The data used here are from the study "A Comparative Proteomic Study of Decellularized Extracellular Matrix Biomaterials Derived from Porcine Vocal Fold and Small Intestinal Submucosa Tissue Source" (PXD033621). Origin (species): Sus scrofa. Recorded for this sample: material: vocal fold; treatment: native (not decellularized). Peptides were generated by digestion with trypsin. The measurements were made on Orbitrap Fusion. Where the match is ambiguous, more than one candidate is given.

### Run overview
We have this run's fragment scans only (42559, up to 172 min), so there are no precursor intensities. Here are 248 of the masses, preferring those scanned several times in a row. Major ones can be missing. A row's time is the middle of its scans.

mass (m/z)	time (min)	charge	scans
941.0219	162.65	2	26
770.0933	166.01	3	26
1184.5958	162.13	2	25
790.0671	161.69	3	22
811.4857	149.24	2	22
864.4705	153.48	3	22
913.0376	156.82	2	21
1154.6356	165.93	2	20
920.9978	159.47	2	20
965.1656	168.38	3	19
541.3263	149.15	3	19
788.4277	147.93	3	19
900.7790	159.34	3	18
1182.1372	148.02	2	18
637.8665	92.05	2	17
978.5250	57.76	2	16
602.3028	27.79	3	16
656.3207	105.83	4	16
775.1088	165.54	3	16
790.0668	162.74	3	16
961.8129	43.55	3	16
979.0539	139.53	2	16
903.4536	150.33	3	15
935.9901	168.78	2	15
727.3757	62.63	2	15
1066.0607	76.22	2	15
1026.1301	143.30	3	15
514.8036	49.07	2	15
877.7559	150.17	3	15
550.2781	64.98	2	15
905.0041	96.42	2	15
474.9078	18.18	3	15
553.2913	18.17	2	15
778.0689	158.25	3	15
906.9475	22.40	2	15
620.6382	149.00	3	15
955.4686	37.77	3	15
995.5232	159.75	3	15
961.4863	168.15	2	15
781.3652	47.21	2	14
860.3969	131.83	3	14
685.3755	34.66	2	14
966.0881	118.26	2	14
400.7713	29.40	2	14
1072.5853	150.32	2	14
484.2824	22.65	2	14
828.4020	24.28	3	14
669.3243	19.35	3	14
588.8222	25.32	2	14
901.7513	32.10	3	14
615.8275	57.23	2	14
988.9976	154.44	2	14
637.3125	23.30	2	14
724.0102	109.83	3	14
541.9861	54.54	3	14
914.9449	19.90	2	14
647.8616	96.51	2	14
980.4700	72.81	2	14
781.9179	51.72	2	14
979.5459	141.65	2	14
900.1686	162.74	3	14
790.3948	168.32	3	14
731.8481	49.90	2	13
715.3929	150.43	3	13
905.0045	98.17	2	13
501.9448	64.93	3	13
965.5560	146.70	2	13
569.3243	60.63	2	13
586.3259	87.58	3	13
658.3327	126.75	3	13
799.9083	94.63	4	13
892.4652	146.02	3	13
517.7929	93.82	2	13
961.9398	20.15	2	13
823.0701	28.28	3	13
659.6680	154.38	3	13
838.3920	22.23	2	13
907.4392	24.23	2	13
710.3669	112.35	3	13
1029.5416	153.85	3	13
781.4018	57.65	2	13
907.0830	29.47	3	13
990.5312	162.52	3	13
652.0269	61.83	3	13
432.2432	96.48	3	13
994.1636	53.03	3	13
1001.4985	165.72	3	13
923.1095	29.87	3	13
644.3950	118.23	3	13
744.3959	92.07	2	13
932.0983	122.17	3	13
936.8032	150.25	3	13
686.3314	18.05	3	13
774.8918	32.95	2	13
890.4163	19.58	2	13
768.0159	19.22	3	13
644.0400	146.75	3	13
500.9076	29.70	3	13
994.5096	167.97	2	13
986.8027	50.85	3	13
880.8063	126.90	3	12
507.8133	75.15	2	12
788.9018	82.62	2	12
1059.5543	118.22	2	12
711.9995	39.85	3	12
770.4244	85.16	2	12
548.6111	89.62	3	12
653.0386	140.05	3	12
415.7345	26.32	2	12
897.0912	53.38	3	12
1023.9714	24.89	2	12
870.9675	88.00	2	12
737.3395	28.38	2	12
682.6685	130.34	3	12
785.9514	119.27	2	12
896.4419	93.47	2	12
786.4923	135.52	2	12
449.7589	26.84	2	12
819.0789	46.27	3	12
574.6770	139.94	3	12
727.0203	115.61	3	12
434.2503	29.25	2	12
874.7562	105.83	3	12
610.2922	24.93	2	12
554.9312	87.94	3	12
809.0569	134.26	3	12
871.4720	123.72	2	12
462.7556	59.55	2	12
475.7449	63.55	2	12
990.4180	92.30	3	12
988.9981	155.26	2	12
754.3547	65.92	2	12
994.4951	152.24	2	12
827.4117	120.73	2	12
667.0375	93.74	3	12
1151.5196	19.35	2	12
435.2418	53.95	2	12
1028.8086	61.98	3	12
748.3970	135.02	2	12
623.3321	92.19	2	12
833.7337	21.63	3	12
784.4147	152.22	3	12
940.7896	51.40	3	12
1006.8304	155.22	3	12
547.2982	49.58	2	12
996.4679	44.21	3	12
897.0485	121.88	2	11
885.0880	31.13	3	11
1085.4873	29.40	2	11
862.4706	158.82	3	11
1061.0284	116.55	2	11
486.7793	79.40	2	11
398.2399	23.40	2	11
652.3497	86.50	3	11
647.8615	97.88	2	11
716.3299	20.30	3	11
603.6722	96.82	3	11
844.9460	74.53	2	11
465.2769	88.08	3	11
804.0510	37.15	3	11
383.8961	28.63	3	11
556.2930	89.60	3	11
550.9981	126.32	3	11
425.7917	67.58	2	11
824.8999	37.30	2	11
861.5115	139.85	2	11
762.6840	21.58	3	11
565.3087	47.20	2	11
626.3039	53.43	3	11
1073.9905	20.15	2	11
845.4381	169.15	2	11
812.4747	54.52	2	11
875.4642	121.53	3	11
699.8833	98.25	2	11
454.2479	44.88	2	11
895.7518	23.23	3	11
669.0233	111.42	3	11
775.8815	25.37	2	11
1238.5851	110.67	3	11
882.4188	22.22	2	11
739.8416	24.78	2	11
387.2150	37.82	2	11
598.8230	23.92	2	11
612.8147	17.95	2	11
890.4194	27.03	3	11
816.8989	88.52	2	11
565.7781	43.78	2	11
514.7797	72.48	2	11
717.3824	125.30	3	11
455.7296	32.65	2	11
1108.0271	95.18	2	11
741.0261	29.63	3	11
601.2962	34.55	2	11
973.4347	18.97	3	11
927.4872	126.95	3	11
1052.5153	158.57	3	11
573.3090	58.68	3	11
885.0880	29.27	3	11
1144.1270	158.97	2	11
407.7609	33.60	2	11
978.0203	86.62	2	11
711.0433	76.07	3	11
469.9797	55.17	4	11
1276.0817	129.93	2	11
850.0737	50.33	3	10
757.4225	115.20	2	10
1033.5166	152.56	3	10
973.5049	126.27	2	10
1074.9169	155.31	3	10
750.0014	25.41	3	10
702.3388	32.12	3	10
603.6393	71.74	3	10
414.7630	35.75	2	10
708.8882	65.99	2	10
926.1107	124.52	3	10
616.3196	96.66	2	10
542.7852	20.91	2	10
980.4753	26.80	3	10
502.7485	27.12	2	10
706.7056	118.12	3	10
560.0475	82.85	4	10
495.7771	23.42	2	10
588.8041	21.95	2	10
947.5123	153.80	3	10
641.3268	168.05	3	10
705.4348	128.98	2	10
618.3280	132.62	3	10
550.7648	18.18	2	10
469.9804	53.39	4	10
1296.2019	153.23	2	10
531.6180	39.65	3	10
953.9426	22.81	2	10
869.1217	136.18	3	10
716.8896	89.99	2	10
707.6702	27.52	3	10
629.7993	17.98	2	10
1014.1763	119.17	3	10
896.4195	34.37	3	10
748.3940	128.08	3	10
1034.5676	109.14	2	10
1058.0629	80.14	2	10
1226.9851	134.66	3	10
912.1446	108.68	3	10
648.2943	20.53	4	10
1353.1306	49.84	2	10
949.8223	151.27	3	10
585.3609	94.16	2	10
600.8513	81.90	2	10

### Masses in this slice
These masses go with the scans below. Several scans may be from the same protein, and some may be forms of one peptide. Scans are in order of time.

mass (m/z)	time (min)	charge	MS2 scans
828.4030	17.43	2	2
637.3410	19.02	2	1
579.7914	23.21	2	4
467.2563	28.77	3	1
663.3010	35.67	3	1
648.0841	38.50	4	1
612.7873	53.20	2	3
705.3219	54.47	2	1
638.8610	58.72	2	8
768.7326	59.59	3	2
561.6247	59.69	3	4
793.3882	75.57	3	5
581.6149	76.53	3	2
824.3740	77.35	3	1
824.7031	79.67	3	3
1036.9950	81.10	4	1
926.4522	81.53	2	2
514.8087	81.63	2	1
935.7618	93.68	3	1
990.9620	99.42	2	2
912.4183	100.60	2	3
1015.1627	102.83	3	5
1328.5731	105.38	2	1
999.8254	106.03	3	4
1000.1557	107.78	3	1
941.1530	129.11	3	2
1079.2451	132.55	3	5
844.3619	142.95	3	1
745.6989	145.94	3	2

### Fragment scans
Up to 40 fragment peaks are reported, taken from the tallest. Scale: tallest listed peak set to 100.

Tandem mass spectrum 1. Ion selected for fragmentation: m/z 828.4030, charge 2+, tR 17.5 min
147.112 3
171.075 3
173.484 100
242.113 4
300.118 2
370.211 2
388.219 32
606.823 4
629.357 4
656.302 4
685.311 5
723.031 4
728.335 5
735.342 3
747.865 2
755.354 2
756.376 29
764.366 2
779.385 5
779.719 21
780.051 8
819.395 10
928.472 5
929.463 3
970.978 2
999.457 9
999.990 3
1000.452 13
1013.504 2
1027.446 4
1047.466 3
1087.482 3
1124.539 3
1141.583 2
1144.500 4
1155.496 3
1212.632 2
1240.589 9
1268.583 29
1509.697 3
Potential peptides: no reliable match

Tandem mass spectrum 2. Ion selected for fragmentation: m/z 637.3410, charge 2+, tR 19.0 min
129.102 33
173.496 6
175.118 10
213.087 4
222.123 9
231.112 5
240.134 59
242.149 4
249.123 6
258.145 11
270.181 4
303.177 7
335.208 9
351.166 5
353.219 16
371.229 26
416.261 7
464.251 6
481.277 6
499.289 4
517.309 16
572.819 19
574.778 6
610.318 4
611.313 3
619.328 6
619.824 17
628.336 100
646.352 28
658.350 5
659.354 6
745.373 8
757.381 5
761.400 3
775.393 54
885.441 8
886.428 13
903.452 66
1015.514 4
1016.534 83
Potential peptides:
1. EKLQEETLQR: almost certain
Fragment ions: 175.118 (y1) | 240.134 (b2-18) | 242.149 (int(LQ)) | 258.145 (b2) | 303.177 (y2) | 353.219 (b3-18) | 371.229 (b3) | 416.261 (y3) | 481.277 (b4-18) | 499.289 (b4) | 517.309 (y4) | 572.819 (y9(2+)) | 610.318 (b5-18) | 628.336 (b5) | 646.352 (y5) | 775.393 (y6) | 885.441 (y7-18) | 886.428 (y7-17) | 903.452 (y7) | 1016.534 (y8)

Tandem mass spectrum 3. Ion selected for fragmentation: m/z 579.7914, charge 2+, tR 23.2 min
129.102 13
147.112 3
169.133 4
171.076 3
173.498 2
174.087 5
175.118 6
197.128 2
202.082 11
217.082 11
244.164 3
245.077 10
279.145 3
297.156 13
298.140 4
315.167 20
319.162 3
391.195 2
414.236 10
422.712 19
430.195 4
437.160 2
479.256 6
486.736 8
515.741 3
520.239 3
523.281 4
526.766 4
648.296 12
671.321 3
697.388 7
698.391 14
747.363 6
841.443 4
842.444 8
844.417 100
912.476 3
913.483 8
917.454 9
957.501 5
Potential peptides:
1. NSLPVQETDR: almost certain
Fragment ions: 169.133 (int(PV-28)) | 174.087 (a2) | 175.118 (y1) | 197.128 (int(PV)) | 202.082 (b2) | 217.082 (int(TD)) | 297.156 (b3-18) | 298.140 (b3-17) | 315.167 (b3) | 391.195 (y3) | 422.712 (y7(2+)) | 479.256 (y8(2+)) | 520.239 (y4) | 648.296 (y5) | 747.363 (y6) | 844.417 (y7) | 957.501 (y8)

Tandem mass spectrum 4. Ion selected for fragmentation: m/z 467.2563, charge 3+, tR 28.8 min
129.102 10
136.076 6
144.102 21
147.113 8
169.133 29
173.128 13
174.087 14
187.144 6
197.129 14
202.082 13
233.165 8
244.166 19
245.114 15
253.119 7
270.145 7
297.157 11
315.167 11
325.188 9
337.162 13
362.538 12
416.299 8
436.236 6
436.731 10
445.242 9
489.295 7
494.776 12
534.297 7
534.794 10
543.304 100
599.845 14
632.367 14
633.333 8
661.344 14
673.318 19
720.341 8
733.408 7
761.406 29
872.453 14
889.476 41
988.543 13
Compared with scan 3, the neutral mass is about 241.18 Da heavier. The peaks in common include scan 3's b2 and b3. Shifted by that mass, divided by the ion's charge: that scan's y1 to 416.299 (y3 here), y3 to 632.367 (y5 here), y5 to 889.476 (y7 here), y6 to 988.543 (y8 here), y7(2+) to 543.304 (y9(2+) here).
Potential peptides:
1. NSLPVQETDRLK: almost certain
Fragment ions: 129.102 (y1-18) | 147.113 (y1) | 169.133 (int(PV-28)) | 174.087 (a2) | 197.129 (int(PV)) | 202.082 (b2) | 297.157 (b3-18) | 315.167 (b3) | 325.188 (int(PVQ)) | 362.538 (y9(3+)) | 416.299 (y3) | 436.236 (y7-18(2+)) | 436.731 (y7-17(2+)) | 445.242 (y7(2+)) | 494.776 (y8(2+)) | 534.297 (y9-18(2+)) | 534.794 (y9-17(2+)) | 543.304 (y9(2+)) | 599.845 (y10(2+)) | 632.367 (y5) | 872.453 (y7-17) | 889.476 (y7) | 988.543 (y8)

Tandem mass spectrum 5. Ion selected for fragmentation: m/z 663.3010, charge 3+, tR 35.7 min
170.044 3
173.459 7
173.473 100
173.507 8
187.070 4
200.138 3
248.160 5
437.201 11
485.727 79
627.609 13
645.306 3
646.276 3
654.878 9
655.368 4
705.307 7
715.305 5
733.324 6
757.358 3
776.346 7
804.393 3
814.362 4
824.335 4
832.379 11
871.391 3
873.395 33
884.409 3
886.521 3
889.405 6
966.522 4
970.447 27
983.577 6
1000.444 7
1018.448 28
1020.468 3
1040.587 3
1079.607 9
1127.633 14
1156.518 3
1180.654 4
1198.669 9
Potential peptides:
1. KDSEWSVGEPPAGEEQDK: highly likely
Fragment ions: 187.070 (int(GE)) | 437.201 (y8(2+)) | 485.727 (y9(2+)) | 646.276 (b5) | 705.307 (y6) | 715.305 (b6-18) | 776.346 (y7) | 804.393 (a7) | 832.379 (b7) | 871.391 (b8-18) | 873.395 (y8) | 889.405 (b8) | 970.447 (y9) | 1000.444 (b9-18) | 1018.448 (b9) | 1156.518 (y11)

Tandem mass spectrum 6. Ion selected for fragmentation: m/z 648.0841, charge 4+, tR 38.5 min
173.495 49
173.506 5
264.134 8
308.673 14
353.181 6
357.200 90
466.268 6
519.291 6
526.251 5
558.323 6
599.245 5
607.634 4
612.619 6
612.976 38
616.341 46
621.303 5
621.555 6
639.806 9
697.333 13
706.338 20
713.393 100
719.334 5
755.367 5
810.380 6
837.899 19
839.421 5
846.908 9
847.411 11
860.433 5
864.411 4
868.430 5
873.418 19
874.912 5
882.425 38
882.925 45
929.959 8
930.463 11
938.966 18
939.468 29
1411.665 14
Potential peptides:
1. KPGTAPAKDEEEASPPSALPPGLSSR: about even
Fragment ions: 308.673 (y6(2+)) | 353.181 (int(ASPP)) | 357.200 (y7(2+)) | 466.268 (int(PPSAL)) | 519.291 (y5) | 616.341 (y6) | 697.333 (b14-18(2+)) | 706.338 (b14(2+)) | 713.393 (y7) | 837.899 (b17-18(2+)) | 846.908 (b17(2+)) | 847.411 (b17(2+) M+1) | 873.418 (b18-18(2+)) | 882.425 (b18(2+)) | 882.925 (b18(2+) M+1) | 929.959 (b19-18(2+)) | 930.463 (b19-17(2+)) | 938.966 (b19(2+)) | 939.468 (b19(2+) M+1) | 1411.665 (b14)

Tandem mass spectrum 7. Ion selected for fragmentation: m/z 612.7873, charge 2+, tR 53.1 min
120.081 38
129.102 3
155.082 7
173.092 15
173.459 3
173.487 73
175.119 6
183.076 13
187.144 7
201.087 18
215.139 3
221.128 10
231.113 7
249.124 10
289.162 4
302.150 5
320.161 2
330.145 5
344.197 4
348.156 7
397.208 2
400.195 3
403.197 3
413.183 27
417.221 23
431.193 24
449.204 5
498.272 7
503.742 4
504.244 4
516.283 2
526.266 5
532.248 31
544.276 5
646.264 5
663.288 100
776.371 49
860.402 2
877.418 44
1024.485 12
Potential peptides:
1. EAFTIMDQNR: almost certain
Fragment ions: 120.081 (immonium F) | 173.092 (a2) | 175.119 (y1) | 183.076 (b2-18) | 187.144 (int(TI-28)) | 201.087 (b2) | 215.139 (int(TI)) | 221.128 (int(FT-28)) | 231.113 (int(FT-18)) | 249.124 (int(FT)) | 289.162 (y2) | 320.161 (a3) | 330.145 (b3-18) | 348.156 (b3) | 400.195 (y3-17) | 417.221 (y3) | 431.193 (b4-18) | 449.204 (b4) | 503.742 (y8-18(2+)) | 504.244 (y8-18(2+) M+1) | 532.248 (y4) | 544.276 (b5-18) | 646.264 (y5-17) | 663.288 (y5) | 776.371 (y6) | 877.418 (y7) | 1024.485 (y8)

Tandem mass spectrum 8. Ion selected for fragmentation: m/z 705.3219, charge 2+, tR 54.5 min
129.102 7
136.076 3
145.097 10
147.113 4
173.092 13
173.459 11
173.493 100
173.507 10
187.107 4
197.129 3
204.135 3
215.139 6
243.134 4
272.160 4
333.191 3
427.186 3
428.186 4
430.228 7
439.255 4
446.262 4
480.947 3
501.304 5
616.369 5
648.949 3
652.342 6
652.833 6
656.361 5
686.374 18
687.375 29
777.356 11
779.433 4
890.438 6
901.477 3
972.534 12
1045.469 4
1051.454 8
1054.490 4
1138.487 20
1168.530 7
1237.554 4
Potential peptides:
1. TAVSC(cm)LSQNDWK: almost certain
Fragment ions: 129.102 (y1-18) | 145.097 (a2) | 147.113 (y1) | 173.092 (b2) | 272.160 (b3) | 333.191 (y2) | 777.356 (y6) | 890.438 (y7) | 1051.454 (y8) | 1138.487 (y9) | 1237.554 (y10)

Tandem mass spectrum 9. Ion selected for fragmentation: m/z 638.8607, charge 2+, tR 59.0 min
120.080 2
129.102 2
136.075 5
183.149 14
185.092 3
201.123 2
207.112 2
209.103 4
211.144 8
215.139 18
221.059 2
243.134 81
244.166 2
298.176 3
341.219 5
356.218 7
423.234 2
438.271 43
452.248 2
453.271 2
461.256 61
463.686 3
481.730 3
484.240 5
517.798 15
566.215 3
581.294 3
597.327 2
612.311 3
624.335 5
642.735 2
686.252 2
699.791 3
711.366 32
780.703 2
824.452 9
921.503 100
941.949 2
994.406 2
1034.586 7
Potential peptides:
1. LEIPISGEPPPK: almost certain
Fragment ions: 129.102 (y1-18) | 183.149 (int(IP-28)) | 201.123 (int(IS)) | 211.144 (int(IP)) | 215.139 (a2) | 243.134 (b2) | 244.166 (y2) | 298.176 (int(PIS)) | 341.219 (y3) | 356.218 (b3) | 438.271 (y4) | 452.248 (y9-18(2+)) | 453.271 (b4) | 461.256 (y9(2+)) | 484.240 (int(PISGE)) | 517.798 (y10(2+)) | 581.294 (int(PISGEP)) | 624.335 (y6) | 711.366 (y7) | 824.452 (y8) | 921.503 (y9) | 1034.586 (y10)

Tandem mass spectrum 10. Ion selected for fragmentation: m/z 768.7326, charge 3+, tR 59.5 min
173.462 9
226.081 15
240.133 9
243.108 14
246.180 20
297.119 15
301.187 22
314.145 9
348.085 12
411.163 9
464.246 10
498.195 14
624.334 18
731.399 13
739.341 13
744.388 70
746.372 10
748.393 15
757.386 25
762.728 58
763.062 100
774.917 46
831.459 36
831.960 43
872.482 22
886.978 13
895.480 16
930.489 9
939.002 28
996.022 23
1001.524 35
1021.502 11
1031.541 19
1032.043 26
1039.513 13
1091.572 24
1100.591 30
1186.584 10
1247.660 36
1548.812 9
Potential peptides:
1. QNANSQLSTLFVEKPQSGEVK: almost certain
Fragment ions: 226.081 (b2-17) | 243.108 (b2) | 246.180 (y2) | 297.119 (b3-17) | 314.145 (b3) | 411.163 (b4-17) | 498.195 (b5-17) | 624.334 (y11(2+)) | 731.399 (y13(2+)) | 739.341 (b7-17) | 744.388 (y7) | 762.728 (precursor-18(3+)) | 763.062 (precursor-17(3+)) | 774.917 (y14(2+)) | 831.459 (y15(2+)) | 831.960 (y15(2+) M+1) | 872.482 (y8) | 886.978 (y16-17(2+)) | 895.480 (y16(2+)) | 930.489 (y17-17(2+)) | 939.002 (y17(2+)) | 996.022 (y18(2+)) | 1001.524 (y9) | 1021.502 (b19-17(2+)) | 1031.541 (y19(2+)) | 1032.043 (y19(2+) M+1) | 1039.513 (b10-18) | 1100.591 (y10) | 1186.584 (b11-18) | 1247.660 (y11) | 1548.812 (y14)

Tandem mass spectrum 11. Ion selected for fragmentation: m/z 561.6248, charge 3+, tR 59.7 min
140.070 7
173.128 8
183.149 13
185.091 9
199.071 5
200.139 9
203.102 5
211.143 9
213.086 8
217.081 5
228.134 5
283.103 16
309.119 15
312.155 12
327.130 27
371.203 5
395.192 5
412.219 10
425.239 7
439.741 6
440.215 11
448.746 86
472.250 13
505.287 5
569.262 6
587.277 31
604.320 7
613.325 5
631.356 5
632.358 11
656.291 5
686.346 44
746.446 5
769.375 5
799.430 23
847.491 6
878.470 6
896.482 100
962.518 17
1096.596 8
Potential peptides:
1. ETNLESLPLVDTHSK: almost certain
Fragment ions: 183.149 (int(LP-28)) | 199.071 (int(ES-18)) | 200.139 (int(NL-28)) | 203.102 (a2) | 211.143 (int(LP)) | 213.086 (b2-18) | 217.081 (int(ES)) | 228.134 (int(NL)) | 327.130 (b3-18) | 371.203 (y3) | 425.239 (int(PLVD)) | 439.741 (y8-18(2+)) | 440.215 (b4-18) | 448.746 (y8(2+)) | 472.250 (y4) | 505.287 (y9(2+)) | 604.320 (y11-18(2+)) | 613.325 (y11(2+)) | 656.291 (b6-18) | 686.346 (y6) | 769.375 (b7-18) | 799.430 (y7) | 878.470 (y8-18) | 896.482 (y8) | 1096.596 (b10)

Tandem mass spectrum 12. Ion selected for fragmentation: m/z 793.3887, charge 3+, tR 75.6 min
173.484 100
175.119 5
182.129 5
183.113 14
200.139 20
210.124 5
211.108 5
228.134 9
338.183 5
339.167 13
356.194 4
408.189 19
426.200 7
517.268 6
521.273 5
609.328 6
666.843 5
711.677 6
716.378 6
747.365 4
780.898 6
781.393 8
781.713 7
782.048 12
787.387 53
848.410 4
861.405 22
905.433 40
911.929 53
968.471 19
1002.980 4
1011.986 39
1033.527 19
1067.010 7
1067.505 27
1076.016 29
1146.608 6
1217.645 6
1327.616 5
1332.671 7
Potential peptides:
1. QVQSLTC(cm)EVDALKGTNESLER: almost certain
Fragment ions: 175.119 (y1) | 200.139 (a2) | 210.124 (b2-18) | 211.108 (b2-17) | 228.134 (b2) | 338.183 (b3-18) | 339.167 (b3-17) | 356.194 (b3) | 426.200 (b4-17) | 517.268 (y9(2+)) | 609.328 (y11(2+)) | 666.843 (y12(2+)) | 716.378 (y13(2+)) | 747.365 (y6) | 780.898 (y14(2+)) | 781.393 (y14(2+) M+1) | 787.387 (precursor-18(3+)) | 848.410 (y7) | 861.405 (y15(2+)) | 905.433 (y8) | 911.929 (y16(2+)) | 968.471 (y17(2+)) | 1002.980 (y18-18(2+)) | 1011.986 (y18(2+)) | 1033.527 (y9) | 1067.010 (y19-18(2+)) | 1067.505 (y19-17(2+)) | 1076.016 (y19(2+)) | 1146.608 (y10) | 1217.645 (y11) | 1327.616 (b12-18) | 1332.671 (y12)

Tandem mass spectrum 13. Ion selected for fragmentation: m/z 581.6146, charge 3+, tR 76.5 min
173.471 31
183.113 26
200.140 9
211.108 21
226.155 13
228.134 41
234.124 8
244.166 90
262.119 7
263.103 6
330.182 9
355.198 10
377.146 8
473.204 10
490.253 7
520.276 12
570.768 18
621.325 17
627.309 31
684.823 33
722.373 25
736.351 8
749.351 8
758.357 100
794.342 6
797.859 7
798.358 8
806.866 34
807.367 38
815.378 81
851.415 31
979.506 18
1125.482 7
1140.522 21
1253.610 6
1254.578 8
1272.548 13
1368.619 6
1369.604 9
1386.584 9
Potential peptides:
1. LNFDLC(cm)KETTFEPK: almost certain
Fragment ions: 200.140 (a2) | 211.108 (b2-17) | 226.155 (y2-18) | 228.134 (b2) | 234.124 (int(NF-28)) | 244.166 (y2) | 262.119 (int(NF)) | 263.103 (int(FD)) | 355.198 (y3-18) | 377.146 (int(NFD)) | 473.204 (b4-17) | 520.276 (y4) | 570.768 (y9(2+)) | 621.325 (y5) | 627.309 (y10(2+)) | 684.823 (y11(2+)) | 722.373 (y6) | 749.351 (y12-18(2+)) | 758.357 (y12(2+)) | 806.866 (y13-17(2+)) | 807.367 (y13-17(2+) M+1) | 815.378 (y13(2+)) | 851.415 (y7) | 979.506 (y8) | 1140.522 (y9) | 1253.610 (y10)

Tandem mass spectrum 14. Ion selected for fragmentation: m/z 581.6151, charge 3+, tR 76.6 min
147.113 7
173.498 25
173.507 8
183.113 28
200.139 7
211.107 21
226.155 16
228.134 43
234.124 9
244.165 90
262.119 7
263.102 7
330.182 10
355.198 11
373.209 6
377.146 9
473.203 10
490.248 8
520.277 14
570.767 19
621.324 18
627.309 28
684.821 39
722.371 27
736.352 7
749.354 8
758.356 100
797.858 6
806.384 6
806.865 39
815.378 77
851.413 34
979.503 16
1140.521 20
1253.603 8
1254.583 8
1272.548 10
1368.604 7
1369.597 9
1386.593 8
The same precursor as scan 13 and at about the same time. Shared peaks include that scan's y8, y9, y9(2+), y10, y10(2+), y11(2+), y12(2+) and y13(2+).
Potential peptides:
1. LNFDLC(cm)KETTFEPK: almost certain
Fragment ions: 147.113 (y1) | 200.139 (a2) | 211.107 (b2-17) | 226.155 (y2-18) | 228.134 (b2) | 234.124 (int(NF-28)) | 244.165 (y2) | 262.119 (int(NF)) | 263.102 (int(FD)) | 355.198 (y3-18) | 373.209 (y3) | 377.146 (int(NFD)) | 473.203 (b4-17) | 520.277 (y4) | 570.767 (y9(2+)) | 621.324 (y5) | 627.309 (y10(2+)) | 684.821 (y11(2+)) | 722.371 (y6) | 749.354 (y12-18(2+)) | 758.356 (y12(2+)) | 806.865 (y13-17(2+)) | 815.378 (y13(2+)) | 851.413 (y7) | 979.503 (y8) | 1140.521 (y9) | 1253.603 (y10)

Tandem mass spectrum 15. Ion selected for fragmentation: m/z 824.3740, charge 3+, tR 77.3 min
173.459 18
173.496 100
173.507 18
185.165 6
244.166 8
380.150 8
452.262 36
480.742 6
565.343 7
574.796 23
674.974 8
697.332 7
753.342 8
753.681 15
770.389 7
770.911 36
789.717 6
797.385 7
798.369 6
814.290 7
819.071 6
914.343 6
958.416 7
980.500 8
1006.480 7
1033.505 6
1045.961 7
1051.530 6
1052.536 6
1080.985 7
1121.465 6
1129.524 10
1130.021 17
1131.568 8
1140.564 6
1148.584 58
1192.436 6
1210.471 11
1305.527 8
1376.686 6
Potential peptides:
1. QSDENGEATYDLPADNWLPAHK: highly likely
Fragment ions: 452.262 (y4) | 565.343 (y5) | 574.796 (y10(2+)) | 697.332 (int(PADNWL)) | 770.389 (y13(2+)) | 814.290 (b8-17) | 914.343 (b9-18) | 980.500 (y8) | 1006.480 (y18(2+)) | 1033.505 (y9-18) | 1051.530 (y9) | 1052.536 (y9 M+1) | 1131.568 (y10-17) | 1148.584 (y10) | 1192.436 (b11-18) | 1210.471 (b11) | 1305.527 (b12-18) | 1376.686 (y12)

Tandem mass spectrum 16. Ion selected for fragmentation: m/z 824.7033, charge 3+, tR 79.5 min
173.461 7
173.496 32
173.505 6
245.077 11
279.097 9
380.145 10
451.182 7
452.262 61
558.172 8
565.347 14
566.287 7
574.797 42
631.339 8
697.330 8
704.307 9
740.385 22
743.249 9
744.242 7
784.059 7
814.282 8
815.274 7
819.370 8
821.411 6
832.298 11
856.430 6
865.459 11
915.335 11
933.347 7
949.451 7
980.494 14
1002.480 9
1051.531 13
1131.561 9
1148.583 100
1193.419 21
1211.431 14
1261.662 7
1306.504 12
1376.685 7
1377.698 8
Compared with scan 15, this peptide measures about 0.99 Da heavier. The peaks in common include that scan's y4, y5, y8, y9, y10, y10(2+) and y12.
Potential peptides:
1. QSDEN(deam)GEATYDLPADNWLPAHK: highly likely
Fragment ions: 245.077 (int(DE)) | 279.097 (int(YD)) | 380.145 (int(TYD)) | 451.182 (int(ATYD)) | 452.262 (y4) | 558.172 (b5-17) | 565.347 (y5) | 566.287 (y10-17(2+)) | 574.797 (y10(2+)) | 631.339 (y11(2+)) | 697.330 (int(PADNWL)) | 743.249 (b7-18) | 744.242 (b7-17) | 814.282 (b8-18) | 815.274 (b8-17) | 832.298 (b8) | 856.430 (y15(2+)) | 865.459 (y7) | 915.335 (b9-18) | 933.347 (b9) | 949.451 (y17(2+)) | 980.494 (y8) | 1051.531 (y9) | 1131.561 (y10-17) | 1148.583 (y10) | 1193.419 (b11-18) | 1211.431 (b11) | 1261.662 (y11) | 1306.504 (b12-18) | 1376.685 (y12) | 1377.698 (y12 M+1)

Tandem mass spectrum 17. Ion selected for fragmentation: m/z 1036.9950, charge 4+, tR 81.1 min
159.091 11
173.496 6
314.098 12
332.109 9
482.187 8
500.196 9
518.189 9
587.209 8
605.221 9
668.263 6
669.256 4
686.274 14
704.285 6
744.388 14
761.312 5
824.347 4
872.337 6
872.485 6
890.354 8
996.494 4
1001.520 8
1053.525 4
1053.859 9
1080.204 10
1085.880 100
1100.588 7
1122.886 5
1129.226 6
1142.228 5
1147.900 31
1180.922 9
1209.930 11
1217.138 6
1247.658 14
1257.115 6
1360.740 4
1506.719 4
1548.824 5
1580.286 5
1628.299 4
Relative to scan 10, the neutral mass is about 1840.77 Da heavier. Recurring here: that scan's y7, y8, y9, y10, y11 and y14.
Potential peptides:
1. DSEWSVGEPPAGEEQDKQNANSQLSTLFVEKPQSGEVK: highly likely
Fragment ions: 159.091 (immonium W) | 314.098 (b3-18) | 332.109 (b3) | 518.189 (b4) | 587.209 (b5-18) | 605.221 (b5) | 686.274 (b6-18) | 704.285 (b6) | 744.388 (y7) | 761.312 (b7) | 872.337 (b8-18) | 872.485 (y8) | 890.354 (b8) | 1001.520 (y9) | 1053.525 (y29(3+)) | 1053.859 (y29(3+) M+1) | 1085.880 (y30(3+)) | 1100.588 (y10) | 1147.900 (y32(3+)) | 1180.922 (y33(3+)) | 1209.930 (y34(3+)) | 1247.658 (y11) | 1360.740 (y12) | 1548.824 (y14) | 1628.299 (y30(2+))

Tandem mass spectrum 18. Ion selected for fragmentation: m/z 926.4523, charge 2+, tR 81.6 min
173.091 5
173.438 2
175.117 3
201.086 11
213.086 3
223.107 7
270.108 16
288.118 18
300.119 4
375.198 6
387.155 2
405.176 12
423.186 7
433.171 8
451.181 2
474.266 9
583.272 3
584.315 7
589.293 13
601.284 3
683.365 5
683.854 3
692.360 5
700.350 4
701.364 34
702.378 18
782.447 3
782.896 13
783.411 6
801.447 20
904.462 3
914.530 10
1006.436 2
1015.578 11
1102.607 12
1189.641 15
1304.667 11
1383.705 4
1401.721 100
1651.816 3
Potential peptides:
1. AESYPDSSTLVIDVAER: almost certain
Fragment ions: 173.091 (a2) | 175.117 (y1) | 201.086 (b2) | 213.086 (int(PD)) | 270.108 (b3-18) | 288.118 (b3) | 300.119 (int(PDS)) | 375.198 (y3) | 423.186 (a4) | 433.171 (b4-18) | 451.181 (b4) | 474.266 (y4) | 589.293 (y5) | 601.284 (int(PDSSTL)) | 692.360 (y13-18(2+)) | 701.364 (y13(2+)) | 702.378 (y6) | 782.896 (y14(2+)) | 801.447 (y7) | 914.530 (y8) | 1015.578 (y9) | 1102.607 (y10) | 1189.641 (y11) | 1304.667 (y12) | 1383.705 (y13-18) | 1401.721 (y13) | 1651.816 (y15)

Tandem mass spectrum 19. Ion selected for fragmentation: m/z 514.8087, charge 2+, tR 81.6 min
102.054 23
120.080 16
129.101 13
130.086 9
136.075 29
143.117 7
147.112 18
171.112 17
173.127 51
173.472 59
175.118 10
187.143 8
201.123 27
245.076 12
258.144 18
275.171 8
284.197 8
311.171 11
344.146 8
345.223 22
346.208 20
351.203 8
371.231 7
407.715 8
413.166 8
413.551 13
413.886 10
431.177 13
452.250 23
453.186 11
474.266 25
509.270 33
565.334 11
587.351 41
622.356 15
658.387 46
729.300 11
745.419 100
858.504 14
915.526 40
Potential peptides:
1. LGLSALEGLR: almost certain
Fragment ions: 102.054 (immonium E) | 143.117 (a2) | 171.112 (b2) | 175.118 (y1) | 258.144 (int(GLS)) | 284.197 (b3) | 345.223 (y3) | 371.231 (b4) | 474.266 (y4) | 587.351 (y5) | 658.387 (y6) | 745.419 (y7) | 858.504 (y8) | 915.526 (y9)
Further peaks fit a co-eluting peptide: SIDDLEDELYAQK (3+, m/z 513.58): 147.112 (y1) | 201.123 (b2) | 275.171 (y2) | 346.208 (y3) | 431.177 (b4) | 509.270 (y4) | 622.356 (y5)

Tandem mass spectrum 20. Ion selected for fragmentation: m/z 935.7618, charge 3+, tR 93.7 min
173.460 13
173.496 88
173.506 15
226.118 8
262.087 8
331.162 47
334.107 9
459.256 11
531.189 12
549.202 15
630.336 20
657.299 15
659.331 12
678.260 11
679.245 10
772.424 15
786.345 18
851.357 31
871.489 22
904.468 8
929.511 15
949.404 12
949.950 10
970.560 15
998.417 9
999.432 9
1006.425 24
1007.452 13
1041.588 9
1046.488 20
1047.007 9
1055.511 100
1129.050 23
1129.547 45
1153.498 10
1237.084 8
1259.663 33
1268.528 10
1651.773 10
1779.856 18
Potential peptides:
1. ADM(ox)NTFPNFTFEDPKFEAVEKPQS: highly likely
Fragment ions: 226.118 (int(PQ)) | 262.087 (int(M(ox)N)) | 331.162 (y3) | 334.107 (b3) | 459.256 (y4) | 531.189 (b5-18) | 549.202 (b5) | 630.336 (y11(2+)) | 678.260 (b6-18) | 679.245 (b6-17) | 1047.007 (y18-17(2+)) | 1055.511 (y18(2+)) | 1129.050 (y19(2+)) | 1129.547 (y19(2+) M+1) | 1259.663 (y11)

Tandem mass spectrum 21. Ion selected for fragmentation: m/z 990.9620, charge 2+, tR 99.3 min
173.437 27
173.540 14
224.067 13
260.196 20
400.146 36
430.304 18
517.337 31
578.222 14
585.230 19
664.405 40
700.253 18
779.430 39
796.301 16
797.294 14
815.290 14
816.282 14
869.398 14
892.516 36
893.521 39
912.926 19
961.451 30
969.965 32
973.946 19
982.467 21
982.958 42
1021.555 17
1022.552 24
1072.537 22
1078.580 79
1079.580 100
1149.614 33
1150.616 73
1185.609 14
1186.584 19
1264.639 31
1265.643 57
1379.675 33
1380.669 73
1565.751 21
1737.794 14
Potential peptides:
1. R(cit)SGDGQDDAGELDFSGLLK: almost certain
Fragment ions: 260.196 (y2) | 400.146 (b4-17) | 430.304 (y4) | 517.337 (y5) | 585.230 (b6-17) | 664.405 (y6) | 700.253 (b7-17) | 779.430 (y7) | 796.301 (b16-17(2+)) | 815.290 (b8-17) | 892.516 (y8) | 893.521 (y8 M+1) | 1021.555 (y9) | 1078.580 (y10) | 1079.580 (y10 M+1) | 1149.614 (y11) | 1264.639 (y12) | 1379.675 (y13)

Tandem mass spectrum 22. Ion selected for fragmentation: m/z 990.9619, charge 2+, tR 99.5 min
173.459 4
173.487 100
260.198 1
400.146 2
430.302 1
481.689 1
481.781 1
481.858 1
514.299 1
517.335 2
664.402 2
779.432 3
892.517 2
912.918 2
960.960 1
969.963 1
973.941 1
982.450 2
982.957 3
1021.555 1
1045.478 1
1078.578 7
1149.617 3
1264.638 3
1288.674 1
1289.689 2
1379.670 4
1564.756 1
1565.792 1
Same precursor as scan 21 and at about the same time. A modification may sit on another residue here, which would move the fragments between the two sites. Recurring here: scan 21's y6, y7, y8, y9, y10, y11, y12 and y13.
Potential peptides:
1. RSGDGQ(deam)DDAGELDFSGLLK: more likely than not
2. RSGDGQDDAGELDFSGLLK picked at isotope +1: less likely
Either deamidation, or the instrument picked a heavier isotope.
Fragment ions for the leading candidate: 260.198 (y2) | 430.302 (y4) | 517.335 (y5) | 664.402 (y6) | 779.432 (y7) | 892.517 (y8) | 912.918 (y18(2+)) | 982.450 (precursor-17(2+)) | 982.957 (precursor-17(2+) M+1) | 1021.555 (y9) | 1078.578 (y10) | 1149.617 (y11) | 1264.638 (y12) | 1379.670 (y13)

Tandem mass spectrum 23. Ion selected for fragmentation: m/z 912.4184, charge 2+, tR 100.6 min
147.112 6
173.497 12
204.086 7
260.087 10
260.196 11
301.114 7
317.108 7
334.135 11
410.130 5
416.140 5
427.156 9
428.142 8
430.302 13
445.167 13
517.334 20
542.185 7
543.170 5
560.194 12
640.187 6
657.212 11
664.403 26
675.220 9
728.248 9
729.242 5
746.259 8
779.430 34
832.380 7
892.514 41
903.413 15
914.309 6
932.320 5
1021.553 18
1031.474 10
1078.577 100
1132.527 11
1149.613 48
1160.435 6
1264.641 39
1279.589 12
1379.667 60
Relative to scan 21, this peptide measures about 157.09 Da lighter. Shared peaks include scan 21's y6, y7, y8, y9, y10, y11, y12 and y13.
Potential peptides:
1. SGDGQDDAGELDFSGLLK: almost certain
Fragment ions: 147.112 (y1) | 260.087 (b3) | 260.196 (y2) | 301.114 (int(DGQ)) | 317.108 (b4) | 416.140 (int(DGQD)) | 427.156 (b5-18) | 428.142 (b5-17) | 430.302 (y4) | 445.167 (b5) | 517.334 (y5) | 542.185 (b6-18) | 543.170 (b6-17) | 560.194 (b6) | 657.212 (b7-18) | 664.403 (y6) | 675.220 (b7) | 728.248 (b8-18) | 746.259 (b8) | 779.430 (y7) | 892.514 (y8) | 903.413 (precursor-18(2+)) | 914.309 (b10-18) | 932.320 (b10) | 1021.553 (y9) | 1078.577 (y10) | 1149.613 (y11) | 1160.435 (b12) | 1264.641 (y12) | 1379.667 (y13)
Further peaks fit a co-eluting peptide: TLAFLFTGAAGADAEAGGGK (2+, m/z 912.96): 832.380 (y10) | 1031.474 (y13) | 1132.527 (y14) | 1279.589 (y15)

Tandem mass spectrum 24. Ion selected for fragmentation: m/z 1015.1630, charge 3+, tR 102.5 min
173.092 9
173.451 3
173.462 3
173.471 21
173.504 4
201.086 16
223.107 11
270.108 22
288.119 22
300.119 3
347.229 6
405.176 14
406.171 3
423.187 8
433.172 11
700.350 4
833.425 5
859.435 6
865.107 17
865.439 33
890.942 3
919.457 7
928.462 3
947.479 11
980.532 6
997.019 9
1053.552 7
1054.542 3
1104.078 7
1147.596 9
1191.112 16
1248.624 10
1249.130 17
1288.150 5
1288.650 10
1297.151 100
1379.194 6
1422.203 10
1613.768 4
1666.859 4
Relative to scan 18, this peptide measures about 1191.58 Da heavier. Recurring here: scan 18's b2 and b3. Moved by the same mass, divided by the ion's charge: scan 18's y13(2+) to 1297.151 (y24(2+) here).
Potential peptides:
1. AESYPDSSTLVIDVAERDDSGVYNISLK: almost certain
Fragment ions: 173.092 (a2) | 201.086 (b2) | 270.108 (b3-18) | 288.119 (b3) | 300.119 (int(PDS)) | 347.229 (y3) | 433.172 (b4-18) | 833.425 (y15(2+)) | 890.942 (y16(2+)) | 919.457 (y25(3+)) | 947.479 (y17(2+)) | 980.532 (y9) | 997.019 (y18(2+)) | 1053.552 (y19(2+)) | 1104.078 (y20(2+)) | 1147.596 (y21(2+)) | 1191.112 (y22(2+)) | 1248.624 (y23(2+)) | 1249.130 (y23(2+) M+1) | 1288.150 (y24-18(2+)) | 1288.650 (y24-17(2+)) | 1297.151 (y24(2+)) | 1422.203 (y26(2+))

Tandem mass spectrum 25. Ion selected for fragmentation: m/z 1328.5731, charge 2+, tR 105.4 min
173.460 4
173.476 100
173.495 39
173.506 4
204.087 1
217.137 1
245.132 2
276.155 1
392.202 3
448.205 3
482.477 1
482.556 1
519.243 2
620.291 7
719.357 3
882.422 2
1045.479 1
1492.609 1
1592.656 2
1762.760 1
Potential peptides:
1. IMFINNC(cm)GLTDDSEYYVTAGDEK: almost certain
Fragment ions: 217.137 (a2) | 245.132 (b2) | 276.155 (y2) | 392.202 (b3) | 448.205 (y4) | 519.243 (y5) | 620.291 (y6) | 719.357 (y7) | 882.422 (y8) | 1045.479 (y9) | 1592.656 (y14) | 1762.760 (y16)

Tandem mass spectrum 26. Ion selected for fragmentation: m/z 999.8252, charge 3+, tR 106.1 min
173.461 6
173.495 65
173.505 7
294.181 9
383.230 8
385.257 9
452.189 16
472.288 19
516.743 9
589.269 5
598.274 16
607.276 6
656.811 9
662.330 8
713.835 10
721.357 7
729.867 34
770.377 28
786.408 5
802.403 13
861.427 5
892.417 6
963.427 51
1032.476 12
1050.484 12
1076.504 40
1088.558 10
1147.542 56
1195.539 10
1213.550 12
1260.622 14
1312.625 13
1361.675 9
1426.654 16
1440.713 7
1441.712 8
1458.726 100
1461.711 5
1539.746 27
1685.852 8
Potential peptides:
1. ADHQPLTEASYVNLPTIALC(cm)NTDSPLR: almost certain
Fragment ions: 383.230 (int(PTIA)) | 385.257 (y3) | 452.189 (b4) | 472.288 (y4) | 516.743 (b10-18(2+)) | 598.274 (b11-18(2+)) | 607.276 (b11(2+)) | 656.811 (b12(2+)) | 662.330 (b6) | 713.835 (b13(2+)) | 721.357 (y13-17(2+)) | 729.867 (y13(2+)) | 770.377 (b14(2+)) | 786.408 (y14(2+)) | 802.403 (y7) | 892.417 (b8) | 963.427 (y8) | 1032.476 (b10-18) | 1050.484 (b10) | 1076.504 (y9) | 1147.542 (y10) | 1195.539 (b11-18) | 1213.550 (b11) | 1260.622 (y11) | 1312.625 (b12) | 1361.675 (y12) | 1426.654 (b13) | 1440.713 (y13-18) | 1441.712 (y13-17) | 1458.726 (y13) | 1539.746 (b14) | 1685.852 (y15)

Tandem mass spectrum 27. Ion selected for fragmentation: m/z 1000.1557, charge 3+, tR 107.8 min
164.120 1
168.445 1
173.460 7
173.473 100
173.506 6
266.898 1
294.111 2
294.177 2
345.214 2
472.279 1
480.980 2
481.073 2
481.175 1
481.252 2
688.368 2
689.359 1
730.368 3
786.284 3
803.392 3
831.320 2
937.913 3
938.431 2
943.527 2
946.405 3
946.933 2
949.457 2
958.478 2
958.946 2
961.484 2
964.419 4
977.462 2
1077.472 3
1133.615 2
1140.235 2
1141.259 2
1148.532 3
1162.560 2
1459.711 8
Relative to scan 26, this peptide measures about 0.99 Da heavier. The peaks in common include scan 26's y4. Shifted by that mass: scan 26's y7 to 803.392, y8 to 964.419, y9 to 1077.472, y10 to 1148.532, y13 to 1459.711.
Potential peptides:
1. ADHQPLTEASYVNLPTIALC(cm)N(deam)TDSPLR: highly likely
Fragment ions: 472.279 (y4) | 688.368 (y6) | 730.368 (y13(2+)) | 803.392 (y7) | 946.405 (y8-18) | 961.484 (b18(2+)) | 964.419 (y8) | 1077.472 (y9) | 1148.532 (y10) | 1459.711 (y13)

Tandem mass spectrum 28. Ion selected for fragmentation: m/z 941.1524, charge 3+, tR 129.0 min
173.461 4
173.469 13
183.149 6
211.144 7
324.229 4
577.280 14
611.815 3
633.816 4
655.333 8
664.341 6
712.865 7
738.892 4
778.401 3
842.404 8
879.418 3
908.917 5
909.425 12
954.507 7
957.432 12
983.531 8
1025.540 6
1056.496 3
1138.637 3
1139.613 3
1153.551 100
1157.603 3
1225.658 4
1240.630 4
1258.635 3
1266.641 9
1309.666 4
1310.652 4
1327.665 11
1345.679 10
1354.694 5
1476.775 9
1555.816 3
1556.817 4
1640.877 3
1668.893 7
Potential peptides:
1. VIFHPEFLSSTSPLLPVDYEEFVR: highly likely
Fragment ions: 183.149 (int(PL-28)) | 211.144 (int(PL)) | 324.229 (int(PLL)) | 577.280 (y9(2+)) | 633.816 (y10(2+)) | 664.341 (b12-18(2+)) | 712.865 (b13-18(2+)) | 738.892 (y12(2+)) | 778.401 (b14(2+)) | 842.404 (y6) | 957.432 (y7) | 983.531 (b8) | 1056.496 (y8) | 1153.551 (y9) | 1157.603 (b10) | 1240.630 (b11-18) | 1258.635 (b11) | 1266.641 (y10) | 1327.665 (b12-18) | 1345.679 (b12) | 1476.775 (y12) | 1555.816 (b14) | 1556.817 (b14 M+1) | 1668.893 (b15)
Further peaks fit a co-eluting peptide: IQEGVESLAGYADIFLR (2+, m/z 940.99): 954.507 (y8) | 1025.540 (y9) | 1225.658 (y11) | 1354.694 (y12)

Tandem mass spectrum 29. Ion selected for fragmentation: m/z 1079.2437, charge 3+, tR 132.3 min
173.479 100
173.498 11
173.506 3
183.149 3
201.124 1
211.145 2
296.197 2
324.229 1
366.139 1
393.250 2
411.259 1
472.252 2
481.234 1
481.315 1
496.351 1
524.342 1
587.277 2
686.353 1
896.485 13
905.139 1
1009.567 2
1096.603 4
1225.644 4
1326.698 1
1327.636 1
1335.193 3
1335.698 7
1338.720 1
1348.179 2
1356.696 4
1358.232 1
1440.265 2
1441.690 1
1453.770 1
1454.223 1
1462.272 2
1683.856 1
Relative to scan 11, the neutral mass is about 1552.86 Da heavier. Recurring here: that scan's y4, y6 and y8.
Potential peptides:
1. ISLPLPNFSSLNLRETN(deam)LESLPLVDTHSK: more likely than not
2. ISLPLPN(deam)FSSLNLRETNLESLPLVDTHSK: less likely
Positional isomers that this scan does not fully resolve.
Fragment ions for the leading candidate: 201.124 (b2) | 296.197 (b3-18) | 324.229 (int(LPL)) | 393.250 (b4-18) | 411.259 (b4) | 472.252 (y4) | 496.351 (a5) | 524.342 (b5) | 587.277 (y5) | 686.353 (y6) | 896.485 (y8) | 1009.567 (y9) | 1096.603 (y10) | 1225.644 (y11) | 1338.720 (y12) | 1348.179 (y24-17(2+)) | 1356.696 (y24(2+)) | 1453.770 (y13) | 1683.856 (y15)

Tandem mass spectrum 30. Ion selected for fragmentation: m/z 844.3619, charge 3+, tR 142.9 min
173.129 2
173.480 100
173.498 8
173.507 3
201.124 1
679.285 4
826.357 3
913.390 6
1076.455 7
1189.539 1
Potential peptides:
1. SLDDSC(cm)SQLTSFLYSFC(cm)QQSR: highly likely
Fragment ions: 173.129 (a2) | 201.124 (b2) | 679.285 (y5) | 826.357 (y6) | 913.390 (y7) | 1076.455 (y8) | 1189.539 (y9)

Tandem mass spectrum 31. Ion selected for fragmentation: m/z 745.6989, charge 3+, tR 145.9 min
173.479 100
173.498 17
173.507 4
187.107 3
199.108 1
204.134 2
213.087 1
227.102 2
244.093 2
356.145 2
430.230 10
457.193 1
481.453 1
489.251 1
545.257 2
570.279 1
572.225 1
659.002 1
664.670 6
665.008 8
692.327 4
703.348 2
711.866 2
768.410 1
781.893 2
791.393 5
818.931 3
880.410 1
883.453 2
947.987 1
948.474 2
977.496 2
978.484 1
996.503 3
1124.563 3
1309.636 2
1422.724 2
Potential peptides:
1. GADPEETILNAFK(cm)VFDPEGK: more likely than not
Fragment ions: 187.107 (y2-17) | 204.134 (y2) | 244.093 (b3) | 356.145 (int(PEE)) | 430.230 (y4) | 457.193 (int(PEET)) | 489.251 (y8(2+)) | 545.257 (y5) | 570.279 (int(PEETI)) | 664.670 (y17(3+)) | 665.008 (y17(3+) M+1) | 692.327 (y6) | 703.348 (y12-17(2+)) | 711.866 (y12(2+)) | 768.410 (y13(2+)) | 791.393 (y7) | 818.931 (y14(2+)) | 883.453 (y15(2+)) | 977.496 (y8) | 996.503 (y17(2+)) | 1124.563 (y9) | 1309.636 (y11) | 1422.724 (y12)

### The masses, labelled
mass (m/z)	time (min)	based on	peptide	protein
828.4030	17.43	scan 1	unknown	-
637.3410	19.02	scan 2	EKLQEETLQR	VIM
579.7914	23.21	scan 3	NSLPVQETDR	MYBPC1
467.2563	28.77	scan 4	NSLPVQETDRLK	MYBPC1
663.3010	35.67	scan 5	KDSEWSVGEPPAGEEQDK	MYBPC1
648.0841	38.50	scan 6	KPGTAPAKDEEEASPPSALPPGLSSR (uncertain)	a variant or close relative of MYBPC1, if the peptide is right
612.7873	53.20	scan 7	EAFTIMDQNR	MYL2
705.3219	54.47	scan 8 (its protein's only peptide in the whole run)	TAVSC(cm)LSQNDWK	MCCC1 (rests on one peptide)
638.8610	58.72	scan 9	LEIPISGEPPPK	MYBPC1
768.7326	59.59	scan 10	QNANSQLSTLFVEKPQSGEVK	MYBPC1
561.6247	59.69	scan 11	ETNLESLPLVDTHSK	VIM
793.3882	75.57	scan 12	QVQSLTC(cm)EVDALKGTNESLER	VIM
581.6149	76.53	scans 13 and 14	LNFDLC(cm)KETTFEPK	MYBPC1
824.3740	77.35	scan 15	QSDENGEATYDLPADNWLPAHK	MYBPC1
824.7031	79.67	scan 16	QSDEN(deam)GEATYDLPADNWLPAHK	MYBPC1
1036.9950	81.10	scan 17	DSEWSVGEPPAGEEQDKQNANSQLSTLFVEKPQSGEVK	MYBPC1
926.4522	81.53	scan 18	AESYPDSSTLVIDVAER	MYBPC1
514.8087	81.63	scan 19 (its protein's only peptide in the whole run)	LGLSALEGLR	TPD52 like 2 (A0A8D1NRZ8) (rests on one peptide)
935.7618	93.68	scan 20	ADM(ox)NTFPNFTFEDPKFEAVEKPQS	ATP5PF
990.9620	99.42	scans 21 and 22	R(cit)SGDGQDDAGELDFSGLLK	MYBPC1
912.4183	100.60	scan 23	SGDGQDDAGELDFSGLLK	MYBPC1
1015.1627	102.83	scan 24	AESYPDSSTLVIDVAERDDSGVYNISLK	MYBPC1
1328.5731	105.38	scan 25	IMFINNC(cm)GLTDDSEYYVTAGDEK	MYBPC1
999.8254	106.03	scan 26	ADHQPLTEASYVNLPTIALC(cm)NTDSPLR	RPSA
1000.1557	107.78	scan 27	ADHQPLTEASYVNLPTIALC(cm)N(deam)TDSPLR	RPSA
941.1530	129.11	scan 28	VIFHPEFLSSTSPLLPVDYEEFVR	Glycogen [starch] synthase (A0A8D0UKD8)
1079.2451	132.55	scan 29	ISLPLPNFSSLNLRETN(deam)LESLPLVDTHSK (site uncertain)	VIM
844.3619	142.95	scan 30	SLDDSC(cm)SQLTSFLYSFC(cm)QQSR	Glycogen [starch] synthase (A0A8D0UKD8)
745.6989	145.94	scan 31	GADPEETILNAFK(cm)VFDPEGK (uncertain)	MYL2, if the peptide is right

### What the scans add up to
- Scans 2, 11, 12 and 29: 4 peptides of Vimentin (VIM, P02543). These scans cover residues 187-196, 322-342 and 411-439 of its 466 residues.
- Scans 3, 4, 5, 9, 10, 13, 14, 15, 16, 17, 18, 21, 22, 23, 24 and 25: 13 peptides of Myosin-binding protein C, slow-type (MYBPC1, A0A4X1T308). These scans cover residues 107-145, 252-270, 383-405, 542-553, 620-631, 650-677, 744-757 and 841-862 of its 1233 residues. Scan 6 may belong here too.
- Scans 28 and 30: 2 peptides of Glycogen [starch] synthase (A0A8D0UKD8). These scans cover residues 482-505 and 566-586 of its 744 residues.